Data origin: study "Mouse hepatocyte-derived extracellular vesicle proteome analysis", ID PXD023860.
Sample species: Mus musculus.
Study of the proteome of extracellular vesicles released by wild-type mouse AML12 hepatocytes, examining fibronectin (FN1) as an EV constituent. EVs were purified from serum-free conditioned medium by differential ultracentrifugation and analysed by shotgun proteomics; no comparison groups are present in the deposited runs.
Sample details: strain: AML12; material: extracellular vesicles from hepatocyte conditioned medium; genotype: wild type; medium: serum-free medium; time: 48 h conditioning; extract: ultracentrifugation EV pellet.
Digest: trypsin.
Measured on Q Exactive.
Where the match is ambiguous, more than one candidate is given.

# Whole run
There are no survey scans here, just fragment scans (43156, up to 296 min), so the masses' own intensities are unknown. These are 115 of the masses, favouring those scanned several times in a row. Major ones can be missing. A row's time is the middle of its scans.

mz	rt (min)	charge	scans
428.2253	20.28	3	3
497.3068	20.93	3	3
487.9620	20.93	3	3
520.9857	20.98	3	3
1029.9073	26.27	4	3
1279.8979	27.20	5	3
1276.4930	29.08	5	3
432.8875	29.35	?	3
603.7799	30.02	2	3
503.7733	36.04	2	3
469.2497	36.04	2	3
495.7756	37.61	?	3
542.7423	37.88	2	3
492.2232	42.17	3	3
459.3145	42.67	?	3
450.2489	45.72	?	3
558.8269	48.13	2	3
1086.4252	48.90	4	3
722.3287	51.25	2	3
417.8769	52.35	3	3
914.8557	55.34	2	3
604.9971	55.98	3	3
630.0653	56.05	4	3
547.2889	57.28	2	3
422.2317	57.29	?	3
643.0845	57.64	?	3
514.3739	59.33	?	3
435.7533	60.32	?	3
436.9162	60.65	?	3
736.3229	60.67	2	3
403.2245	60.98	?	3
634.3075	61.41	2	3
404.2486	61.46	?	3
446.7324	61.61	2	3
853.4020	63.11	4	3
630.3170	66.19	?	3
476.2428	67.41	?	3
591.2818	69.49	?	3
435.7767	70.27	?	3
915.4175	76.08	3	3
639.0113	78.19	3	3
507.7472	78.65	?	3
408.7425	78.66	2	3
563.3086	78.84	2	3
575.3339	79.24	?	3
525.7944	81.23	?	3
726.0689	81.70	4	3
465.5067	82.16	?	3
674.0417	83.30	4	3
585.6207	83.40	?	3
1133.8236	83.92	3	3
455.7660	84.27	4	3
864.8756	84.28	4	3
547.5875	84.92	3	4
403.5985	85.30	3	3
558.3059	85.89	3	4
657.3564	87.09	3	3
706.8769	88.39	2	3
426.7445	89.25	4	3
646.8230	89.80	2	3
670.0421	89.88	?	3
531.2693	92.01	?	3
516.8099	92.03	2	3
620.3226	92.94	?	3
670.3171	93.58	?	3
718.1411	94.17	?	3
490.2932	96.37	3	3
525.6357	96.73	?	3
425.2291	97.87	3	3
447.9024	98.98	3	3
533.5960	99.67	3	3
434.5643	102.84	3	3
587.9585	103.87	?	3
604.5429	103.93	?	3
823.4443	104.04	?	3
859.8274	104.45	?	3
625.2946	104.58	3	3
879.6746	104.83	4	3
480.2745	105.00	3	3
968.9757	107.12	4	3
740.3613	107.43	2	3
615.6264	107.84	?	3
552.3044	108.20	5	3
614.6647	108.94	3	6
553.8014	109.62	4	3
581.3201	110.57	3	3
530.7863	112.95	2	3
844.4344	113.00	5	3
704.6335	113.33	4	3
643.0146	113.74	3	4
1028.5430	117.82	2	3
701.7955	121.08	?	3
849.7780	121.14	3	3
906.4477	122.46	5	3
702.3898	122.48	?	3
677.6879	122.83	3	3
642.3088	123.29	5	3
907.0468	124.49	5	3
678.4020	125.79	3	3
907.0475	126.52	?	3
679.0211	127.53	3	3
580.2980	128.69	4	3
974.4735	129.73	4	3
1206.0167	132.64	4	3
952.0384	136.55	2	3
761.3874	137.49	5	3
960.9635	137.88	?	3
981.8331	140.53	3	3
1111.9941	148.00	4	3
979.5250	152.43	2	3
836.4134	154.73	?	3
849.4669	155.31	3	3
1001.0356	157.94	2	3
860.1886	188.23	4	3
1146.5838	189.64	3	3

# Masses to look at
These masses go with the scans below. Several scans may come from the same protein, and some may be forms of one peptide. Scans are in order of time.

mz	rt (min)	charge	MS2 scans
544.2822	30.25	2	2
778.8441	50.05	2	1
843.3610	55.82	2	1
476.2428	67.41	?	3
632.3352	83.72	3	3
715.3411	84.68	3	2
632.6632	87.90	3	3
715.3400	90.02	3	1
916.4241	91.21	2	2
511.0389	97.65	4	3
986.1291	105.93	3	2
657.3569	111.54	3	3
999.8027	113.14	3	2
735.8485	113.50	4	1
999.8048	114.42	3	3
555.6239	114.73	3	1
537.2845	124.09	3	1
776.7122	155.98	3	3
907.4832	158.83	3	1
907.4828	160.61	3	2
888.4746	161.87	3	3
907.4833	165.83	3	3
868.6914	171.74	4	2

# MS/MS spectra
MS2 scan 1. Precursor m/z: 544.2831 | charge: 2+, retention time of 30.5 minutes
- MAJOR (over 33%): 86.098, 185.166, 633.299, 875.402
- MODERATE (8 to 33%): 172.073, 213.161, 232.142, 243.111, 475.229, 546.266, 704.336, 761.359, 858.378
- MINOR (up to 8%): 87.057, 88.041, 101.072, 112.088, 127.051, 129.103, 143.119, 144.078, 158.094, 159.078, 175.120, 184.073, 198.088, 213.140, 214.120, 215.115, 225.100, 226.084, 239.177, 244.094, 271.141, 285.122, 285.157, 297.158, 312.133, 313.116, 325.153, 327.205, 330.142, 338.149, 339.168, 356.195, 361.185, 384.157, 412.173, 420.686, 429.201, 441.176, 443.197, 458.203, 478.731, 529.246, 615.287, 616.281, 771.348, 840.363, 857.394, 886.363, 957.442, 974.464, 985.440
Suggested sequence: LVNGASANEGR
Chance of being right: 99%
Annotation: {"175.120": "y1", "232.142": "y2", "361.185": "y3", "475.229": "y4", "546.266": "y5", "633.299": "y6", "704.336": "y7", "761.359": "y8", "875.402": "y9", "974.464": "y10", "213.161": "b2", "327.205": "b3", "158.094": "y1-NH3", "215.115": "y2-NH3", "458.203": "y4-NH3", "615.287": "y6-H2O", "857.394": "y9-H2O", "858.378": "y9-NH3", "429.201": "y9-H2O^2+", "957.442": "y10-NH3", "478.731": "y10-H2O^2+", "185.166": "a2", "144.078": "NG-CO internal", "159.078": "AS internal", "172.073": "NG internal", "214.120": "VN internal", "226.084": "NE-H2O internal", "243.111": "NGA internal", "244.094": "NE internal", "271.141": "VNG internal", "330.142": "NGAS internal", "86.098": "imm(L/I)", "87.057": "imm(N)", "112.088": "imm(R-NH3)"}

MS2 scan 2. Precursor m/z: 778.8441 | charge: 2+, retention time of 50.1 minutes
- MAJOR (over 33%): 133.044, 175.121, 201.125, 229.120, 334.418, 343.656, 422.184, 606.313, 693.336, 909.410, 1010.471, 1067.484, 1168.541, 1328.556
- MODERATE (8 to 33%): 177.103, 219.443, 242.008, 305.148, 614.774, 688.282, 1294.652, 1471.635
Suggested sequence: VEC[Carbamidomethyl]TGTESSLASC[Carbamidomethyl]R
Chance of being right: 99%
Annotation: {"175.121": "y1", "422.184": "y3", "606.313": "y5", "693.336": "y6", "909.410": "y8", "1010.471": "y9", "1067.484": "y10", "1168.541": "y11", "1328.556": "y12", "229.120": "b2", "201.125": "a2", "133.044": "imm(C(cam))"}

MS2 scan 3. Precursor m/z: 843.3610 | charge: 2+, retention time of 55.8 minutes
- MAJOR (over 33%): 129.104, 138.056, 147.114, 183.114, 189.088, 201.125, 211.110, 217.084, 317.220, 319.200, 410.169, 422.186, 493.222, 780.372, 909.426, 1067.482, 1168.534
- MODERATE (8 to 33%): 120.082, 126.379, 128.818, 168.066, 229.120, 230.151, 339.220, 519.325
Compared with scan 2, the neutral mass is about 129.03 Da heavier. The peaks in common include that scan's y3, y10 and y11.
Suggested sequence: EVEC[Carbamidomethyl]TGTESSLASC[Carbamidomethyl]R
Chance of being right: 99%
Annotation: {"422.186": "y3", "493.222": "y4", "780.372": "y7", "1067.482": "y10", "1168.534": "y11", "229.120": "b2", "211.110": "b2-H2O", "201.125": "a2", "189.088": "ES-CO internal", "217.084": "ES internal"}

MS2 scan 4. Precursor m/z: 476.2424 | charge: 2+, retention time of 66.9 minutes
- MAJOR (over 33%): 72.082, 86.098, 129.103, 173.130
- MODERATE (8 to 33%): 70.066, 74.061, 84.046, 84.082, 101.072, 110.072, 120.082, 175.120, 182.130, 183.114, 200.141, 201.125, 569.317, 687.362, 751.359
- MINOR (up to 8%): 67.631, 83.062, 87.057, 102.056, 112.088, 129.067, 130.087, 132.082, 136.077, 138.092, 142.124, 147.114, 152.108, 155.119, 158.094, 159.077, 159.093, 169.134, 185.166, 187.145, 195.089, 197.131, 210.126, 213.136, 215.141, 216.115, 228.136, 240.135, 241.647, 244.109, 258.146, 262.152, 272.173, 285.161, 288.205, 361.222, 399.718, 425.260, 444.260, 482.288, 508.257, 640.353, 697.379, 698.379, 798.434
Suggested sequence: SLGWM[Oxidation]VSR
Chance of being right: 99%
Annotation: {"175.120": "y1", "262.152": "y2", "361.222": "y3", "508.257": "y4", "751.359": "y6", "201.125": "b2", "258.146": "b3", "158.094": "y1-NH3", "444.260": "y4-CH4SO", "687.362": "y6-CH4SO", "183.114": "b2-H2O", "240.135": "b3-H2O", "173.130": "a2", "216.115": "GW-CO internal", "244.109": "GW internal", "72.082": "imm(V)", "86.098": "imm(L/I)", "112.088": "imm(R-NH3)", "159.093": "imm(W)"}
Probably co-isolated: QVLTSEKTVLTGASGHLR, 4+, precursor 475.02. Ions: b2 228.136, y2 288.205, y4 482.288, y5 569.317, y6 640.353, y7 697.379

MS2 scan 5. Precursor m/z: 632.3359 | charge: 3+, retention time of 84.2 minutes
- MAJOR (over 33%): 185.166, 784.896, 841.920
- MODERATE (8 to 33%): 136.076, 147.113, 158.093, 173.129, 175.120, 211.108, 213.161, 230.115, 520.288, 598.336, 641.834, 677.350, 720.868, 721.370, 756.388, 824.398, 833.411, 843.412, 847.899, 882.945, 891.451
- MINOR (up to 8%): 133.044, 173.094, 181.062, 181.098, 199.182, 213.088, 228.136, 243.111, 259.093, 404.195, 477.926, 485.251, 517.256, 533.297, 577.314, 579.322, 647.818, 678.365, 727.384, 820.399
Suggested sequence: LVNGASANEGRVEIFYR
Chance of being right: 99%
Annotation: {"175.120": "y1", "485.251": "y3", "598.336": "y4", "520.288": "y8^2+", "641.834": "y10^2+", "677.350": "y11^2+", "720.868": "y12^2+", "756.388": "y13^2+", "784.896": "y14^2+", "841.920": "y15^2+", "891.451": "y16^2+", "213.161": "b2", "727.384": "b8", "158.093": "y1-NH3", "833.411": "y15-NH3^2+", "882.945": "y16-NH3^2+", "185.166": "a2", "230.115": "ASA internal", "243.111": "NGA internal", "136.076": "imm(Y)"}

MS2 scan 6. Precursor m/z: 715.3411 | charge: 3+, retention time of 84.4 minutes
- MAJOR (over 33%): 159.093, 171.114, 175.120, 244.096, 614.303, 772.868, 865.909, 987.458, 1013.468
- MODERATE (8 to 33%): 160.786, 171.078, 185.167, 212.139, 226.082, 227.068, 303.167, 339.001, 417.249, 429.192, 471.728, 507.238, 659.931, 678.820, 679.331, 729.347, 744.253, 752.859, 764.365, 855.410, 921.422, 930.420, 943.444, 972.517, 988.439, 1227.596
Suggested sequence: AVDQWSTETIASH[Carbamidomethyl]EDIER
Chance of being right: 50%
Other candidates: AVDQWSTETIASHE[Carbamidomethyl]DIER (prob. 15%); AVDQWSTETIASHED[Carbamidomethyl]IER (prob. 10%)
Annotation, assuming the first: {"175.120": "y1", "417.249": "y3", "855.410": "y6", "471.728": "y7^2+", "1013.468": "y8", "507.238": "y8^2+", "1227.596": "y10", "614.303": "y10^2+", "678.820": "y11^2+", "729.347": "y12^2+", "772.868": "y13^2+", "865.909": "y14^2+", "987.458": "y16^2+", "171.114": "b2", "764.365": "y13-NH3^2+", "921.422": "y15-NH3^2+", "244.096": "DQ internal", "159.093": "imm(W)"}

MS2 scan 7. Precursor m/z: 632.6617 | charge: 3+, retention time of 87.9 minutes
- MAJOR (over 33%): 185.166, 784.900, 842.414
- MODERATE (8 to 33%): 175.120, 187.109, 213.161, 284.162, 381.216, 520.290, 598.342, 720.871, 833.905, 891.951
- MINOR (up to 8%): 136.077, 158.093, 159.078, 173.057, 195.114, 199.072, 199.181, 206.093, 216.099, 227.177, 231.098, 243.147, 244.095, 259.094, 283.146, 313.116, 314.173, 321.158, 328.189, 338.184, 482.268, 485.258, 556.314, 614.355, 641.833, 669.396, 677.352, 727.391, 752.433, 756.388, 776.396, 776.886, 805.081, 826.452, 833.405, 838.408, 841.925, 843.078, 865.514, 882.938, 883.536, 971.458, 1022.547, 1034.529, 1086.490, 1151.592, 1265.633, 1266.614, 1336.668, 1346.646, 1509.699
Relative to scan 5, the neutral mass is about 0.98 Da heavier. Recurring here: that scan's y3, y4, y8^2+, y10^2+, y11^2+, y12^2+, y13^2+ and y14^2+. Shifted by that mass, divided by the ion's charge: scan 5's y15^2+ to 842.414, y16^2+ to 891.951.
Suggested sequence: LVN[Deamidated]GASANEGRVEIFYR
Chance of being right: 99%
Annotation: {"175.120": "y1", "338.184": "y2", "485.258": "y3", "598.342": "y4", "727.391": "y5", "826.452": "y6", "520.290": "y8^2+", "641.833": "y10^2+", "677.352": "y11^2+", "720.871": "y12^2+", "756.388": "y13^2+", "784.900": "y14^2+", "842.414": "y15^2+", "891.951": "y16^2+", "213.161": "b2", "328.189": "b3", "158.093": "y1-NH3", "321.158": "y2-NH3", "1022.547": "y8-NH3", "1265.633": "y10-NH3", "1336.668": "y11-NH3", "776.396": "y14-NH3^2+", "833.405": "y15-H2O^2+", "833.905": "y15-NH3^2+", "882.938": "y16-H2O^2+", "1151.592": "b12-H2O", "185.166": "a2", "159.078": "AS internal", "173.057": "N[Deamidated]G internal", "216.099": "GAS internal", "244.095": "NE internal", "136.077": "imm(Y)"}

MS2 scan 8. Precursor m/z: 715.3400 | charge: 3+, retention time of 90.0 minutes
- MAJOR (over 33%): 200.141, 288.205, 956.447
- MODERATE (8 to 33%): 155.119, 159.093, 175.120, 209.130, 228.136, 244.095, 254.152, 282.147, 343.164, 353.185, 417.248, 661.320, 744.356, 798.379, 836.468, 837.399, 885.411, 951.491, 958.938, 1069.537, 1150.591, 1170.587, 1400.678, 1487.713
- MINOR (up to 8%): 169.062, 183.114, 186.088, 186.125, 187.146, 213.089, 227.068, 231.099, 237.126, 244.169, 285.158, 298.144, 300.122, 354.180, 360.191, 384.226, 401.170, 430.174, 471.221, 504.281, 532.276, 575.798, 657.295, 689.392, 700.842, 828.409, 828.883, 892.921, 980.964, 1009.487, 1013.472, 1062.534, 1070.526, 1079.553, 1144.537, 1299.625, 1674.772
Suggested sequence: [Carbamidomethyl]-AVDQWSTETIASHEDIER
Chance of being right: 65%
Annotation: {"175.120": "y1", "417.248": "y3", "209.130": "y3^2+", "532.276": "y4", "661.320": "y5", "798.379": "y6", "885.411": "y7", "956.447": "y8", "1069.537": "y9", "1170.587": "y10", "1299.625": "y11", "1400.678": "y12", "700.842": "y12^2+", "1487.713": "y13", "744.356": "y13^2+", "837.399": "y14^2+", "958.938": "y16^2+", "228.136": "b2", "343.164": "b3", "471.221": "b4", "828.883": "y14-NH3^2+", "892.921": "y15-NH3^2+", "200.141": "a2", "213.089": "TE-H2O internal", "231.099": "TE internal", "244.095": "DQ internal", "430.174": "DQW internal", "159.093": "imm(W)"}

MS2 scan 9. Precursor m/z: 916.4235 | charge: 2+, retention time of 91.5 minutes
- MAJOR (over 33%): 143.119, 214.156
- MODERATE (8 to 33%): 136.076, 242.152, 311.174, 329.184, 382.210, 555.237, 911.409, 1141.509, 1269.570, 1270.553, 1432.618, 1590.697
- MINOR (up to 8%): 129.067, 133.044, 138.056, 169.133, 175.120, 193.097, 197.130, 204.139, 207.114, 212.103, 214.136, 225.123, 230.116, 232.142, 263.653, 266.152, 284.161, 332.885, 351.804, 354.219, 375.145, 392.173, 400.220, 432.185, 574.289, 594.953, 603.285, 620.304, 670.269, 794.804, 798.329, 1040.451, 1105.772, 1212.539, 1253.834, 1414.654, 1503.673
Suggested sequence: [Carbamidomethyl]-LASAYGATELQDYC[Carbamidomethyl]GR
Chance of being right: 60%
Annotation: {"175.120": "y1", "232.142": "y2", "392.173": "y3", "555.237": "y4", "670.269": "y5", "798.329": "y6", "911.409": "y7", "1040.451": "y8", "1141.509": "y9", "1212.539": "y10", "1269.570": "y11", "1432.618": "y12", "1503.673": "y13", "1590.697": "y14", "242.152": "b2", "329.184": "b3", "400.220": "b4", "620.304": "b6", "375.145": "y3-NH3", "311.174": "b3-H2O", "382.210": "b4-H2O", "143.119": "a1", "214.156": "a2", "129.067": "GA internal", "212.103": "ASA-H2O internal", "230.116": "ASA internal", "133.044": "imm(C(cam))", "136.076": "imm(Y)"}

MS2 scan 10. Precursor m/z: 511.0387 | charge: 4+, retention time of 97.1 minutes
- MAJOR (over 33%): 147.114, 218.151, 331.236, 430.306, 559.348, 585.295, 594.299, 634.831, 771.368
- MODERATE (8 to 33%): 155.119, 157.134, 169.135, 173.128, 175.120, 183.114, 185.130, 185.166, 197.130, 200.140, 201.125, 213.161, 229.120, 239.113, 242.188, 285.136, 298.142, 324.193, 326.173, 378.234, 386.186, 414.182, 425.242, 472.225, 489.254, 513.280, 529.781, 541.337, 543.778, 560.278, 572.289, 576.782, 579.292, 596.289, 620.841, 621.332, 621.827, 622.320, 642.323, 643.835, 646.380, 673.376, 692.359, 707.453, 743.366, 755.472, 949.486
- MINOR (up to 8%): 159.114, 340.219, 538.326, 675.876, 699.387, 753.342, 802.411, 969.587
Suggested sequence: KTMQALEFHTVPVEVLAK
Chance of being right: 99%
Annotation: {"147.114": "y1", "218.151": "y2", "331.236": "y3", "430.306": "y4", "559.348": "y5", "755.472": "y7", "378.234": "y7^2+", "489.254": "b4", "673.376": "b6", "802.411": "b7", "949.486": "b8", "543.778": "b9^2+", "594.299": "b10^2+", "643.835": "b11^2+", "692.359": "b12^2+", "200.140": "y2-H2O", "201.125": "y2-NH3", "541.337": "y5-H2O", "675.876": "y12-H2O^2+", "472.225": "b4-NH3", "585.295": "b10-H2O^2+", "634.831": "b11-H2O^2+", "157.134": "AL-CO internal", "169.135": "VP-CO internal", "185.130": "AL internal", "185.166": "VL-CO internal", "197.130": "VP internal", "213.161": "VL internal", "229.120": "VE internal", "239.113": "HT internal", "285.136": "FH internal", "326.173": "PVE internal", "386.186": "FHT internal", "414.182": "EFH internal", "425.242": "VPVE internal", "538.326": "PVEVL internal"}

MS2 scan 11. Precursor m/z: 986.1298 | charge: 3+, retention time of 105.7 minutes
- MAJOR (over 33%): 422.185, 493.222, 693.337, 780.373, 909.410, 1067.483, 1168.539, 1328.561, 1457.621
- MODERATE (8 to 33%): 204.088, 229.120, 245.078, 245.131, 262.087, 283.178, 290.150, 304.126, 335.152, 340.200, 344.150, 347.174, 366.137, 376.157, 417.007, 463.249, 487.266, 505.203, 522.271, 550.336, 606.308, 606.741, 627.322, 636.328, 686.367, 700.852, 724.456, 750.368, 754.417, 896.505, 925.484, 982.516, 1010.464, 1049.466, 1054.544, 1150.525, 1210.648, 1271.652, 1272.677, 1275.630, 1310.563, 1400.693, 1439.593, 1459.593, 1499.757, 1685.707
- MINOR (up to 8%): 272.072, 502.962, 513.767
Against scan 3, this peptide measures about 1270.66 Da heavier. Recurring here: scan 3's y3, y4, y7, y10 and y11. Moved by the same mass: scan 3's b2 to 1499.757 (b15 here).
Suggested sequence: AAFGPGKGPIM[Oxidation]LDEVEC[Carbamidomethyl]TGTESSLASC[Carbamidomethyl]R
Chance of being right: 99%
Annotation: {"335.152": "y2", "422.185": "y3", "493.222": "y4", "606.308": "y5", "693.337": "y6", "780.373": "y7", "909.410": "y8", "1010.464": "y9", "1067.483": "y10", "1168.539": "y11", "1328.561": "y12", "1457.621": "y13", "1685.707": "y15", "290.150": "b3", "347.174": "b4", "686.367": "b8", "896.505": "b10", "522.271": "b11^2+", "1271.652": "b13", "636.328": "b13^2+", "1400.693": "b14", "700.852": "b14^2+", "1499.757": "b15", "1049.466": "y10-H2O", "1150.525": "y11-H2O", "1310.563": "y12-H2O", "1439.593": "y13-H2O", "513.767": "b11-NH3^2+", "627.322": "b13-H2O^2+", "229.120": "LD internal", "245.078": "DE internal", "262.087": "C[Carbamidomethyl]T internal", "283.178": "PGK internal", "340.200": "GPGK internal", "376.157": "M[Oxidation]LD internal", "505.203": "M[Oxidation]LDE internal", "550.336": "PGKGPI internal"}

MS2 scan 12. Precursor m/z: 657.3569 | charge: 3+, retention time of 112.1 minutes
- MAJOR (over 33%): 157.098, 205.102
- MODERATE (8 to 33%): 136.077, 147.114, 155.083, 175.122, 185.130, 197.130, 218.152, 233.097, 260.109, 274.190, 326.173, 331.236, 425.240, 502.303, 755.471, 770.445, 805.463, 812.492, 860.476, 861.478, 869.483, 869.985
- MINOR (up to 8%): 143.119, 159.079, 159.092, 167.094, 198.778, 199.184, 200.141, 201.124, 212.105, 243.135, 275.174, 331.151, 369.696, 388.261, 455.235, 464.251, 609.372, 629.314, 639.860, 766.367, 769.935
Suggested sequence: TMQALEFH[Carbamidomethyl]TVPVEVLAK
Chance of being right: 25%
Other candidates: TMQALE[Carbamidomethyl]FHTVPVEVLAK (prob. 5%); TMQALEFHTVPVE[Carbamidomethyl]VLAK (prob. 5%)
Annotation, assuming the first: {"147.114": "y1", "218.152": "y2", "331.236": "y3", "755.471": "y7", "769.935": "y13^2+", "805.463": "y14^2+", "869.483": "y15^2+", "233.097": "b2", "200.141": "y2-H2O", "201.124": "y2-NH3", "860.476": "y15-H2O^2+", "205.102": "a2", "326.173": "PVE internal", "425.240": "VPVE internal", "869.985": "y15^2+ iso1"}

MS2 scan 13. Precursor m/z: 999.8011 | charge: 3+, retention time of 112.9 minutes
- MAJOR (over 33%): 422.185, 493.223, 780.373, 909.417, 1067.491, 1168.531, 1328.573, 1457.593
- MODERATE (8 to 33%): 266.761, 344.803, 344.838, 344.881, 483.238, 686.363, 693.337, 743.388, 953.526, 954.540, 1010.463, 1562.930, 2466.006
Suggested sequence: [Carbamidomethyl]-AAFGPGKGPIMLDEVEC[Carbamidomethyl]TGTESSLASC[Carbamidomethyl]R
Chance of being right: 20%
Other candidates: AAFGPGK[Carbamidomethyl]GPIMLDEVEC[Carbamidomethyl]TGTESSLASC[Carbamidomethyl]R (prob. 15%)
Annotation, assuming the first: {"422.185": "y3", "493.223": "y4", "693.337": "y6", "780.373": "y7", "909.417": "y8", "1010.463": "y9", "1067.491": "y10", "1168.531": "y11", "1328.573": "y12", "1457.593": "y13", "686.363": "b7", "743.388": "b8", "953.526": "b10", "483.238": "b5-H2O"}

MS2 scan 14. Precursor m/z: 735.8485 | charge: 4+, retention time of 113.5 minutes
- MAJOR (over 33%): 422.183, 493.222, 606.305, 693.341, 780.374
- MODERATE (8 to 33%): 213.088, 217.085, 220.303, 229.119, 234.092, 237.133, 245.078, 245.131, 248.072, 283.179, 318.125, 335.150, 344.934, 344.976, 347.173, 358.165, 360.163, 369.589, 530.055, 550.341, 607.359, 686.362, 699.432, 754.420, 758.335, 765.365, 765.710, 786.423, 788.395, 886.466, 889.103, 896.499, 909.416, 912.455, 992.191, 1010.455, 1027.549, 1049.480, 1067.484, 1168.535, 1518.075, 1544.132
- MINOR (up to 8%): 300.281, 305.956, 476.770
Relative to scan 11, the neutral mass is about 16.00 Da lighter. Recurring here: that scan's y4, y5, y6, y7, y8, y9, y10 and y11.
Suggested sequence: AAFGPGKGPIMLDEVEC[Carbamidomethyl]TGTESSLASC[Carbamidomethyl]R
Chance of being right: 99%
Annotation: {"335.150": "y2", "422.183": "y3", "493.222": "y4", "606.305": "y5", "693.341": "y6", "780.374": "y7", "909.416": "y8", "1010.455": "y9", "1067.484": "y10", "1168.535": "y11", "347.173": "b4", "686.362": "b8", "896.499": "b10", "1027.549": "b11", "318.125": "y2-NH3", "1049.480": "y10-H2O", "217.085": "ES internal", "229.119": "LD internal", "245.078": "DE internal", "245.131": "IM internal", "248.072": "SC[Carbamidomethyl] internal", "283.179": "PGK internal", "358.165": "LDE internal", "360.163": "MLD internal", "550.341": "PGKGPI internal"}

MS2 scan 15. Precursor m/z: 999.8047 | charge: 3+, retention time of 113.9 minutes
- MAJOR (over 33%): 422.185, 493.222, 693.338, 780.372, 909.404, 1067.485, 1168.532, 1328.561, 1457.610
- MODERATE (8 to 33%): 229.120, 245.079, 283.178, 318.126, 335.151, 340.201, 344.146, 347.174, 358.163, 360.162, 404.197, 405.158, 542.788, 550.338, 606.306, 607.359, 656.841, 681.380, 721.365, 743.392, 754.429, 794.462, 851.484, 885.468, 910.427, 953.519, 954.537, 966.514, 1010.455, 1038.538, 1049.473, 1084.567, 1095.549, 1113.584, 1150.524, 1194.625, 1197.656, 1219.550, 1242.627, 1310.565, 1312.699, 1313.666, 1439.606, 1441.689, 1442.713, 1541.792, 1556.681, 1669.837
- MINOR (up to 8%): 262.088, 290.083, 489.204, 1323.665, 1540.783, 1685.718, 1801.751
Suggested sequence: [Carbamidomethyl]-AAFGPGKGPIMLDEVEC[Carbamidomethyl]TGTESSLASC[Carbamidomethyl]R
Chance of being right: 35%
Other candidates: AAFGPGK[Carbamidomethyl]GPIMLDEVEC[Carbamidomethyl]TGTESSLASC[Carbamidomethyl]R (prob. 5%)
Annotation, assuming the first: {"335.151": "y2", "422.185": "y3", "493.222": "y4", "606.306": "y5", "693.338": "y6", "780.372": "y7", "909.404": "y8", "1010.455": "y9", "1067.485": "y10", "1168.532": "y11", "1328.561": "y12", "1457.610": "y13", "1556.681": "y14", "1685.718": "y15", "347.174": "b3", "404.197": "b4", "743.392": "b8", "953.519": "b10", "1084.567": "b11", "542.788": "b11^2+", "1197.656": "b12", "656.841": "b13^2+", "721.365": "b14^2+", "1540.783": "b15", "1669.837": "b16", "318.126": "y2-NH3", "405.158": "y3-NH3", "1049.473": "y10-H2O", "1150.524": "y11-H2O", "1310.565": "y12-H2O", "1439.606": "y13-H2O", "229.120": "LD internal", "245.079": "DE internal", "262.088": "C[Carbamidomethyl]T internal", "283.178": "PGK internal", "290.083": "EC[Carbamidomethyl] internal", "340.201": "GPGK internal", "344.146": "DEV internal", "358.163": "LDE internal", "360.162": "MLD internal", "489.204": "MLDE internal", "550.338": "PGKGPI internal", "1541.792": "b15 iso1"}

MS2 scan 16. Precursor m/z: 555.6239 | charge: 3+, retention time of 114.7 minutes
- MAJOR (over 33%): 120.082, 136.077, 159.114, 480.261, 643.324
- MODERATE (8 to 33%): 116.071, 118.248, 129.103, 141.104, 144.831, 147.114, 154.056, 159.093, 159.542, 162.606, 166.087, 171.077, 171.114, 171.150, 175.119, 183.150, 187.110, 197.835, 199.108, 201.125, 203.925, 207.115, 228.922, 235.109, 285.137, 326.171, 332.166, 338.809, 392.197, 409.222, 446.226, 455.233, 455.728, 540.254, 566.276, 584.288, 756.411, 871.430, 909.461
Suggested sequence: PTFHTPLDLYAYAR
Chance of being right: 99%
Annotation: {"175.119": "y1", "409.222": "y3", "480.261": "y4", "643.324": "y5", "756.411": "y6", "871.430": "y7", "199.108": "b2", "584.288": "b5", "909.461": "b8", "455.233": "b8^2+", "392.197": "y3-NH3", "566.276": "b5-H2O", "332.166": "b6-H2O^2+", "446.226": "b8-H2O^2+", "171.114": "a2", "207.115": "YA-CO internal", "235.109": "YA internal", "285.137": "FH internal", "120.082": "imm(F)", "136.077": "imm(Y)"}

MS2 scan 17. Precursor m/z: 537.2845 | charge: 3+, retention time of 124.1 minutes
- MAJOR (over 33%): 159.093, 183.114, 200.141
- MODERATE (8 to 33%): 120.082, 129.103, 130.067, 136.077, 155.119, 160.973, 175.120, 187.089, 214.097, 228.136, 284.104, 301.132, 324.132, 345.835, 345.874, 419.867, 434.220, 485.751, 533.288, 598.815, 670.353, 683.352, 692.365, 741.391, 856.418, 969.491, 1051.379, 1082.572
Suggested sequence: NLWNLLDAHVVC[Carbamidomethyl]R
Chance of being right: 99%
Annotation: {"175.120": "y1", "434.220": "y3", "533.288": "y4", "670.353": "y5", "741.391": "y6", "856.418": "y7", "969.491": "y8", "1082.572": "y9", "598.815": "y10^2+", "228.136": "b2", "683.352": "y11-NH3^2+", "200.141": "a2", "301.132": "WN internal", "324.132": "DAH internal", "159.093": "imm(W)"}

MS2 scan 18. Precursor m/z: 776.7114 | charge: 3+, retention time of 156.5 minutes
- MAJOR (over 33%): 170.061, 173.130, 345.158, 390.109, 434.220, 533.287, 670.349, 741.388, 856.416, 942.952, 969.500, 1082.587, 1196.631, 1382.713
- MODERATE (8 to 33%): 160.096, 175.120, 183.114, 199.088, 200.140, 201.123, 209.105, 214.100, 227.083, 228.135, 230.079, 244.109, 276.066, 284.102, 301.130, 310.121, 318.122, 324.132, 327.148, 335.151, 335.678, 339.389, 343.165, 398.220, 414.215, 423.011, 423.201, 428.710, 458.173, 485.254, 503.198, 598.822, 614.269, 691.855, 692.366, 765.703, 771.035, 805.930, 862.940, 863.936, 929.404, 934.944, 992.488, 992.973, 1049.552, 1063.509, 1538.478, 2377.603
Relative to scan 17, this peptide measures about 718.28 Da heavier. The peaks in common include that scan's y3, y4, y5, y6, y7, y8, y9 and y10^2+.
Suggested sequence: WGTVC[Carbamidomethyl]DNLWNLLDAHVVC[Carbamidomethyl]R
Chance of being right: 99%
Annotation: {"175.120": "y1", "335.151": "y2", "434.220": "y3", "533.287": "y4", "670.349": "y5", "335.678": "y5^2+", "741.388": "y6", "856.416": "y7", "428.710": "y7^2+", "969.500": "y8", "485.254": "y8^2+", "1082.587": "y9", "1196.631": "y10", "598.822": "y10^2+", "1382.713": "y11", "691.855": "y11^2+", "862.940": "y14^2+", "942.952": "y15^2+", "992.488": "y16^2+", "244.109": "b2", "345.158": "b3", "318.122": "y2-NH3", "327.148": "b3-H2O", "771.035": "p-NH3^3+", "173.130": "TV-CO internal", "183.114": "TV-H2O internal", "200.140": "NL-CO internal", "201.123": "TV internal", "209.105": "AH internal", "228.135": "NL internal", "230.079": "DN internal", "276.066": "C[Carbamidomethyl]D internal", "301.130": "WN internal", "324.132": "DAH internal", "343.165": "DNL internal", "390.109": "C[Carbamidomethyl]DN internal", "414.215": "NLW internal", "423.201": "DAHV internal", "503.198": "C[Carbamidomethyl]DNL internal"}

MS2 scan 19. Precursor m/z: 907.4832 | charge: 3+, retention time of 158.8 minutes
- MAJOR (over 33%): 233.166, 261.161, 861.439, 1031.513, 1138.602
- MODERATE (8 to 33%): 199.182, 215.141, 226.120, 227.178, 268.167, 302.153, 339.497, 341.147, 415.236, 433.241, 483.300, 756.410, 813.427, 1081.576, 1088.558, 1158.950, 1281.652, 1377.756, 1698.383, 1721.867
Suggested sequence: LFATLLPQDPTFH[Carbamidomethyl]TPLDLYAYAR
Chance of being right: 25%
Other candidates: LFATLLPQDPTFHTPLD[Carbamidomethyl]LYAYAR (prob. 15%)
Annotation, assuming the first: {"756.410": "y6", "1081.576": "y9", "1721.867": "y14", "861.439": "y14^2+", "1031.513": "y17^2+", "261.161": "b2", "433.241": "b4", "415.236": "b4-H2O", "233.166": "a2", "199.182": "LL-CO internal", "215.141": "TL internal", "226.120": "PQ internal", "227.178": "LL internal", "341.147": "PQD internal"}

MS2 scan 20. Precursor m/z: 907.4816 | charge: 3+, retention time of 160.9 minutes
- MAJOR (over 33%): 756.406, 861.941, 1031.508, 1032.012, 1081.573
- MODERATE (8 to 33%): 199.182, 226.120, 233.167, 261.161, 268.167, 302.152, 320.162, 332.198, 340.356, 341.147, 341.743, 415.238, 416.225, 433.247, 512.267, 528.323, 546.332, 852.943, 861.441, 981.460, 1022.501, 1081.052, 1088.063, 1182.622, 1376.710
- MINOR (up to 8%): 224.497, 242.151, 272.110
Suggested sequence: LFATLLPQDPTFH[Carbamidomethyl]TPLDLYAYAR
Chance of being right: 40%
Annotation: {"756.406": "y6", "1081.573": "y9", "1182.622": "y10", "1376.710": "y11", "861.441": "y14^2+", "1031.508": "y17^2+", "1088.063": "y18^2+", "261.161": "b2", "332.198": "b3", "433.247": "b4", "546.332": "b5", "1022.501": "y17-H2O^2+", "415.238": "b4-H2O", "528.323": "b5-H2O", "233.167": "a2", "226.120": "PQ internal", "302.152": "FAT-H2O internal", "320.162": "FAT internal", "341.147": "PQD internal", "861.941": "y14^2+ iso1", "1032.012": "y17^2+ iso1"}

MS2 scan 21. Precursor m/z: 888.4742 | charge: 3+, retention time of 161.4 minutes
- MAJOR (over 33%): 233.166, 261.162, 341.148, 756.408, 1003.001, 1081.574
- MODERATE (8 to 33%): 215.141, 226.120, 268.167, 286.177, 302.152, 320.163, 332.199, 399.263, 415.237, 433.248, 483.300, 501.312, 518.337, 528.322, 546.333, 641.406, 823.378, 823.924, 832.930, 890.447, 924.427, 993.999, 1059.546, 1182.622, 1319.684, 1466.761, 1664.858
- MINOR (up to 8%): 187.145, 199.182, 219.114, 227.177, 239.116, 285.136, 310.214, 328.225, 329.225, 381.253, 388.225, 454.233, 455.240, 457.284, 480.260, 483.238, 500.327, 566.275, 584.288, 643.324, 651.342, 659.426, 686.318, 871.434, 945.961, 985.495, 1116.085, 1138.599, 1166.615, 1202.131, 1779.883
Against scan 16, the neutral mass is about 998.55 Da heavier. Recurring here: that scan's y4, y5, y6 and y7.
Suggested sequence: LFATLLPQDPTFHTPLDLYAYAR
Chance of being right: 99%
Annotation: {"480.260": "y4", "643.324": "y5", "756.408": "y6", "871.434": "y7", "1081.574": "y9", "1182.622": "y10", "1319.684": "y11", "1466.761": "y12", "1664.858": "y14", "832.930": "y14^2+", "1779.883": "y15", "890.447": "y15^2+", "1003.001": "y17^2+", "1059.546": "y18^2+", "1116.085": "y19^2+", "1166.615": "y20^2+", "1202.131": "y21^2+", "261.162": "b2", "332.199": "b3", "433.248": "b4", "546.333": "b5", "651.342": "y11-H2O^2+", "823.924": "y14-H2O^2+", "945.961": "y16-NH3^2+", "993.999": "y17-H2O^2+", "415.237": "b4-H2O", "528.322": "b5-H2O", "641.406": "b6-H2O", "233.166": "a2", "518.337": "a5", "187.145": "TL-CO internal", "199.182": "LL-CO internal", "215.141": "TL internal", "219.114": "FA internal", "226.120": "PQ internal", "227.177": "LL internal", "239.116": "HT internal", "268.167": "ATL-H2O internal", "285.136": "FH internal", "286.177": "ATL internal", "302.152": "FAT-H2O internal", "310.214": "TLL-H2O internal", "320.163": "FAT internal", "328.225": "TLL internal", "341.148": "PQD internal", "399.263": "ATLL internal", "454.233": "LPQD internal", "483.238": "PTFH internal", "584.288": "PTFHT internal", "686.318": "PQDPTF internal"}

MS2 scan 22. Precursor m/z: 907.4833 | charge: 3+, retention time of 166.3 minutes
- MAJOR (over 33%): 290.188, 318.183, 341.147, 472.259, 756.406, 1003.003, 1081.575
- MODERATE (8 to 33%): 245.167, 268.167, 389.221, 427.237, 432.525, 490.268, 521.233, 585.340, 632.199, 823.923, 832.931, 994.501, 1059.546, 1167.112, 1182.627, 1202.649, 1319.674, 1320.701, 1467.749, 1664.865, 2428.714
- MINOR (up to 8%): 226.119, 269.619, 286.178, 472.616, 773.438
Suggested sequence: [Carbamidomethyl]-LFATLLPQDPTFHTPLDLYAYAR
Chance of being right: 40%
Annotation: {"756.406": "y6", "1081.575": "y9", "1182.627": "y10", "1319.674": "y11", "1664.865": "y14", "832.931": "y14^2+", "1003.003": "y17^2+", "1059.546": "y18^2+", "318.183": "b2", "389.221": "b3", "490.268": "b4", "823.923": "y14-H2O^2+", "994.501": "y17-NH3^2+", "472.259": "b4-H2O", "585.340": "b5-H2O", "290.188": "a2", "226.119": "PQ internal", "268.167": "ATL-H2O internal", "286.178": "ATL internal", "341.147": "PQD internal"}

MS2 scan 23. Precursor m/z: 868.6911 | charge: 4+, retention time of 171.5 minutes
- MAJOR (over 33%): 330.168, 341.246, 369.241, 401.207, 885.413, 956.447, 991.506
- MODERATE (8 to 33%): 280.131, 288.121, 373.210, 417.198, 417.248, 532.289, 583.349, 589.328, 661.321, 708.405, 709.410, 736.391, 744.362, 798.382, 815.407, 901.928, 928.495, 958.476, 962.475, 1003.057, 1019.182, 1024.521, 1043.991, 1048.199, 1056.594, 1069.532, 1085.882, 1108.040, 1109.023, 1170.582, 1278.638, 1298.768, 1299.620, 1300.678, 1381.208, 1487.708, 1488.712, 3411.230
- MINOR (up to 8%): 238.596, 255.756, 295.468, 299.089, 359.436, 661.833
Suggested sequence: SELAVSSELDLLKAVDQWSTETIASHEDIER
Chance of being right: 99%
Annotation: {"417.248": "y3", "661.321": "y5", "798.382": "y6", "885.413": "y7", "956.447": "y8", "1069.532": "y9", "1170.582": "y10", "1299.620": "y11", "1487.708": "y13", "744.362": "y13^2+", "1043.991": "y18^2+", "1108.040": "y19^2+", "1278.638": "y22^2+", "962.475": "y25^3+", "991.506": "y26^3+", "1024.521": "y27^3+", "1048.199": "y28^3+", "1085.882": "y29^3+", "330.168": "b3", "401.207": "b4", "1019.182": "b28^3+", "373.210": "a4", "417.198": "SSEL internal", "1488.712": "y13 iso1"}

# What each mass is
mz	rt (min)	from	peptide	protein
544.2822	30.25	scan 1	LVNGASANEGR	Lgals3bp
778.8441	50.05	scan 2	VEC[Carbamidomethyl]TGTESSLASC[Carbamidomethyl]R	Lgals3bp
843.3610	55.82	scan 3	EVEC[Carbamidomethyl]TGTESSLASC[Carbamidomethyl]R	Lgals3bp
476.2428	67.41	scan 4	SLGWM[Oxidation]VSR	Lgals3bp
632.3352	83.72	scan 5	LVNGASANEGRVEIFYR	Lgals3bp
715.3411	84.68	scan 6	AVDQWSTETIASH[Carbamidomethyl]EDIER (uncertain)	Lgals3bp, if the peptide is right
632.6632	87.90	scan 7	LVN[Deamidated]GASANEGRVEIFYR	Lgals3bp
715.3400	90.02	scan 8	[Carbamidomethyl]-AVDQWSTETIASHEDIER (uncertain)	Lgals3bp, if the peptide is right
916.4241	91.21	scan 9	[Carbamidomethyl]-LASAYGATELQDYC[Carbamidomethyl]GR (uncertain)	Lgals3bp, if the peptide is right
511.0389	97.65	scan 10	KTMQALEFHTVPVEVLAK	Lgals3bp
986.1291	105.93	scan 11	AAFGPGKGPIM[Oxidation]LDEVEC[Carbamidomethyl]TGTESSLASC[Carbamidomethyl]R	Lgals3bp
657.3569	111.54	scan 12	TMQALEFH[Carbamidomethyl]TVPVEVLAK (only a guess)	Lgals3bp, if the peptide is right
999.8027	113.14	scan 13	[Carbamidomethyl]-AAFGPGKGPIMLDEVEC[Carbamidomethyl]TGTESSLASC[Carbamidomethyl]R (only a guess)	Lgals3bp, if the peptide is right
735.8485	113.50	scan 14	AAFGPGKGPIMLDEVEC[Carbamidomethyl]TGTESSLASC[Carbamidomethyl]R	Lgals3bp
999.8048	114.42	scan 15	[Carbamidomethyl]-AAFGPGKGPIMLDEVEC[Carbamidomethyl]TGTESSLASC[Carbamidomethyl]R (only a guess)	Lgals3bp, if the peptide is right
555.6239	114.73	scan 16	PTFHTPLDLYAYAR	Lgals3bp
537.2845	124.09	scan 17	NLWNLLDAHVVC[Carbamidomethyl]R	Lgals3bp
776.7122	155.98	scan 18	WGTVC[Carbamidomethyl]DNLWNLLDAHVVC[Carbamidomethyl]R	Lgals3bp
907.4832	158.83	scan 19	LFATLLPQDPTFH[Carbamidomethyl]TPLDLYAYAR (only a guess)	Lgals3bp, if the peptide is right
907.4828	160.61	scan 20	LFATLLPQDPTFH[Carbamidomethyl]TPLDLYAYAR (only a guess)	Lgals3bp, if the peptide is right
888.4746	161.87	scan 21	LFATLLPQDPTFHTPLDLYAYAR	Lgals3bp
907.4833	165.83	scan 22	[Carbamidomethyl]-LFATLLPQDPTFHTPLDLYAYAR (only a guess)	Lgals3bp, if the peptide is right
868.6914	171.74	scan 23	SELAVSSELDLLKAVDQWSTETIASHEDIER	Lgals3bp

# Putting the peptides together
- Scans 1, 2, 3, 4, 5, 7, 10, 11, 14, 16, 17, 18, 21 and 23: 12 peptides of Galectin-3-binding protein (Lgals3bp, Q07797). These scans cover residues 26-42, 45-63, 77-112, 246-268, 311-341 and 376-393 of its 577 residues. Scans 6, 8, 9, 12, 13, 15, 19, 20 and 22 may belong here too.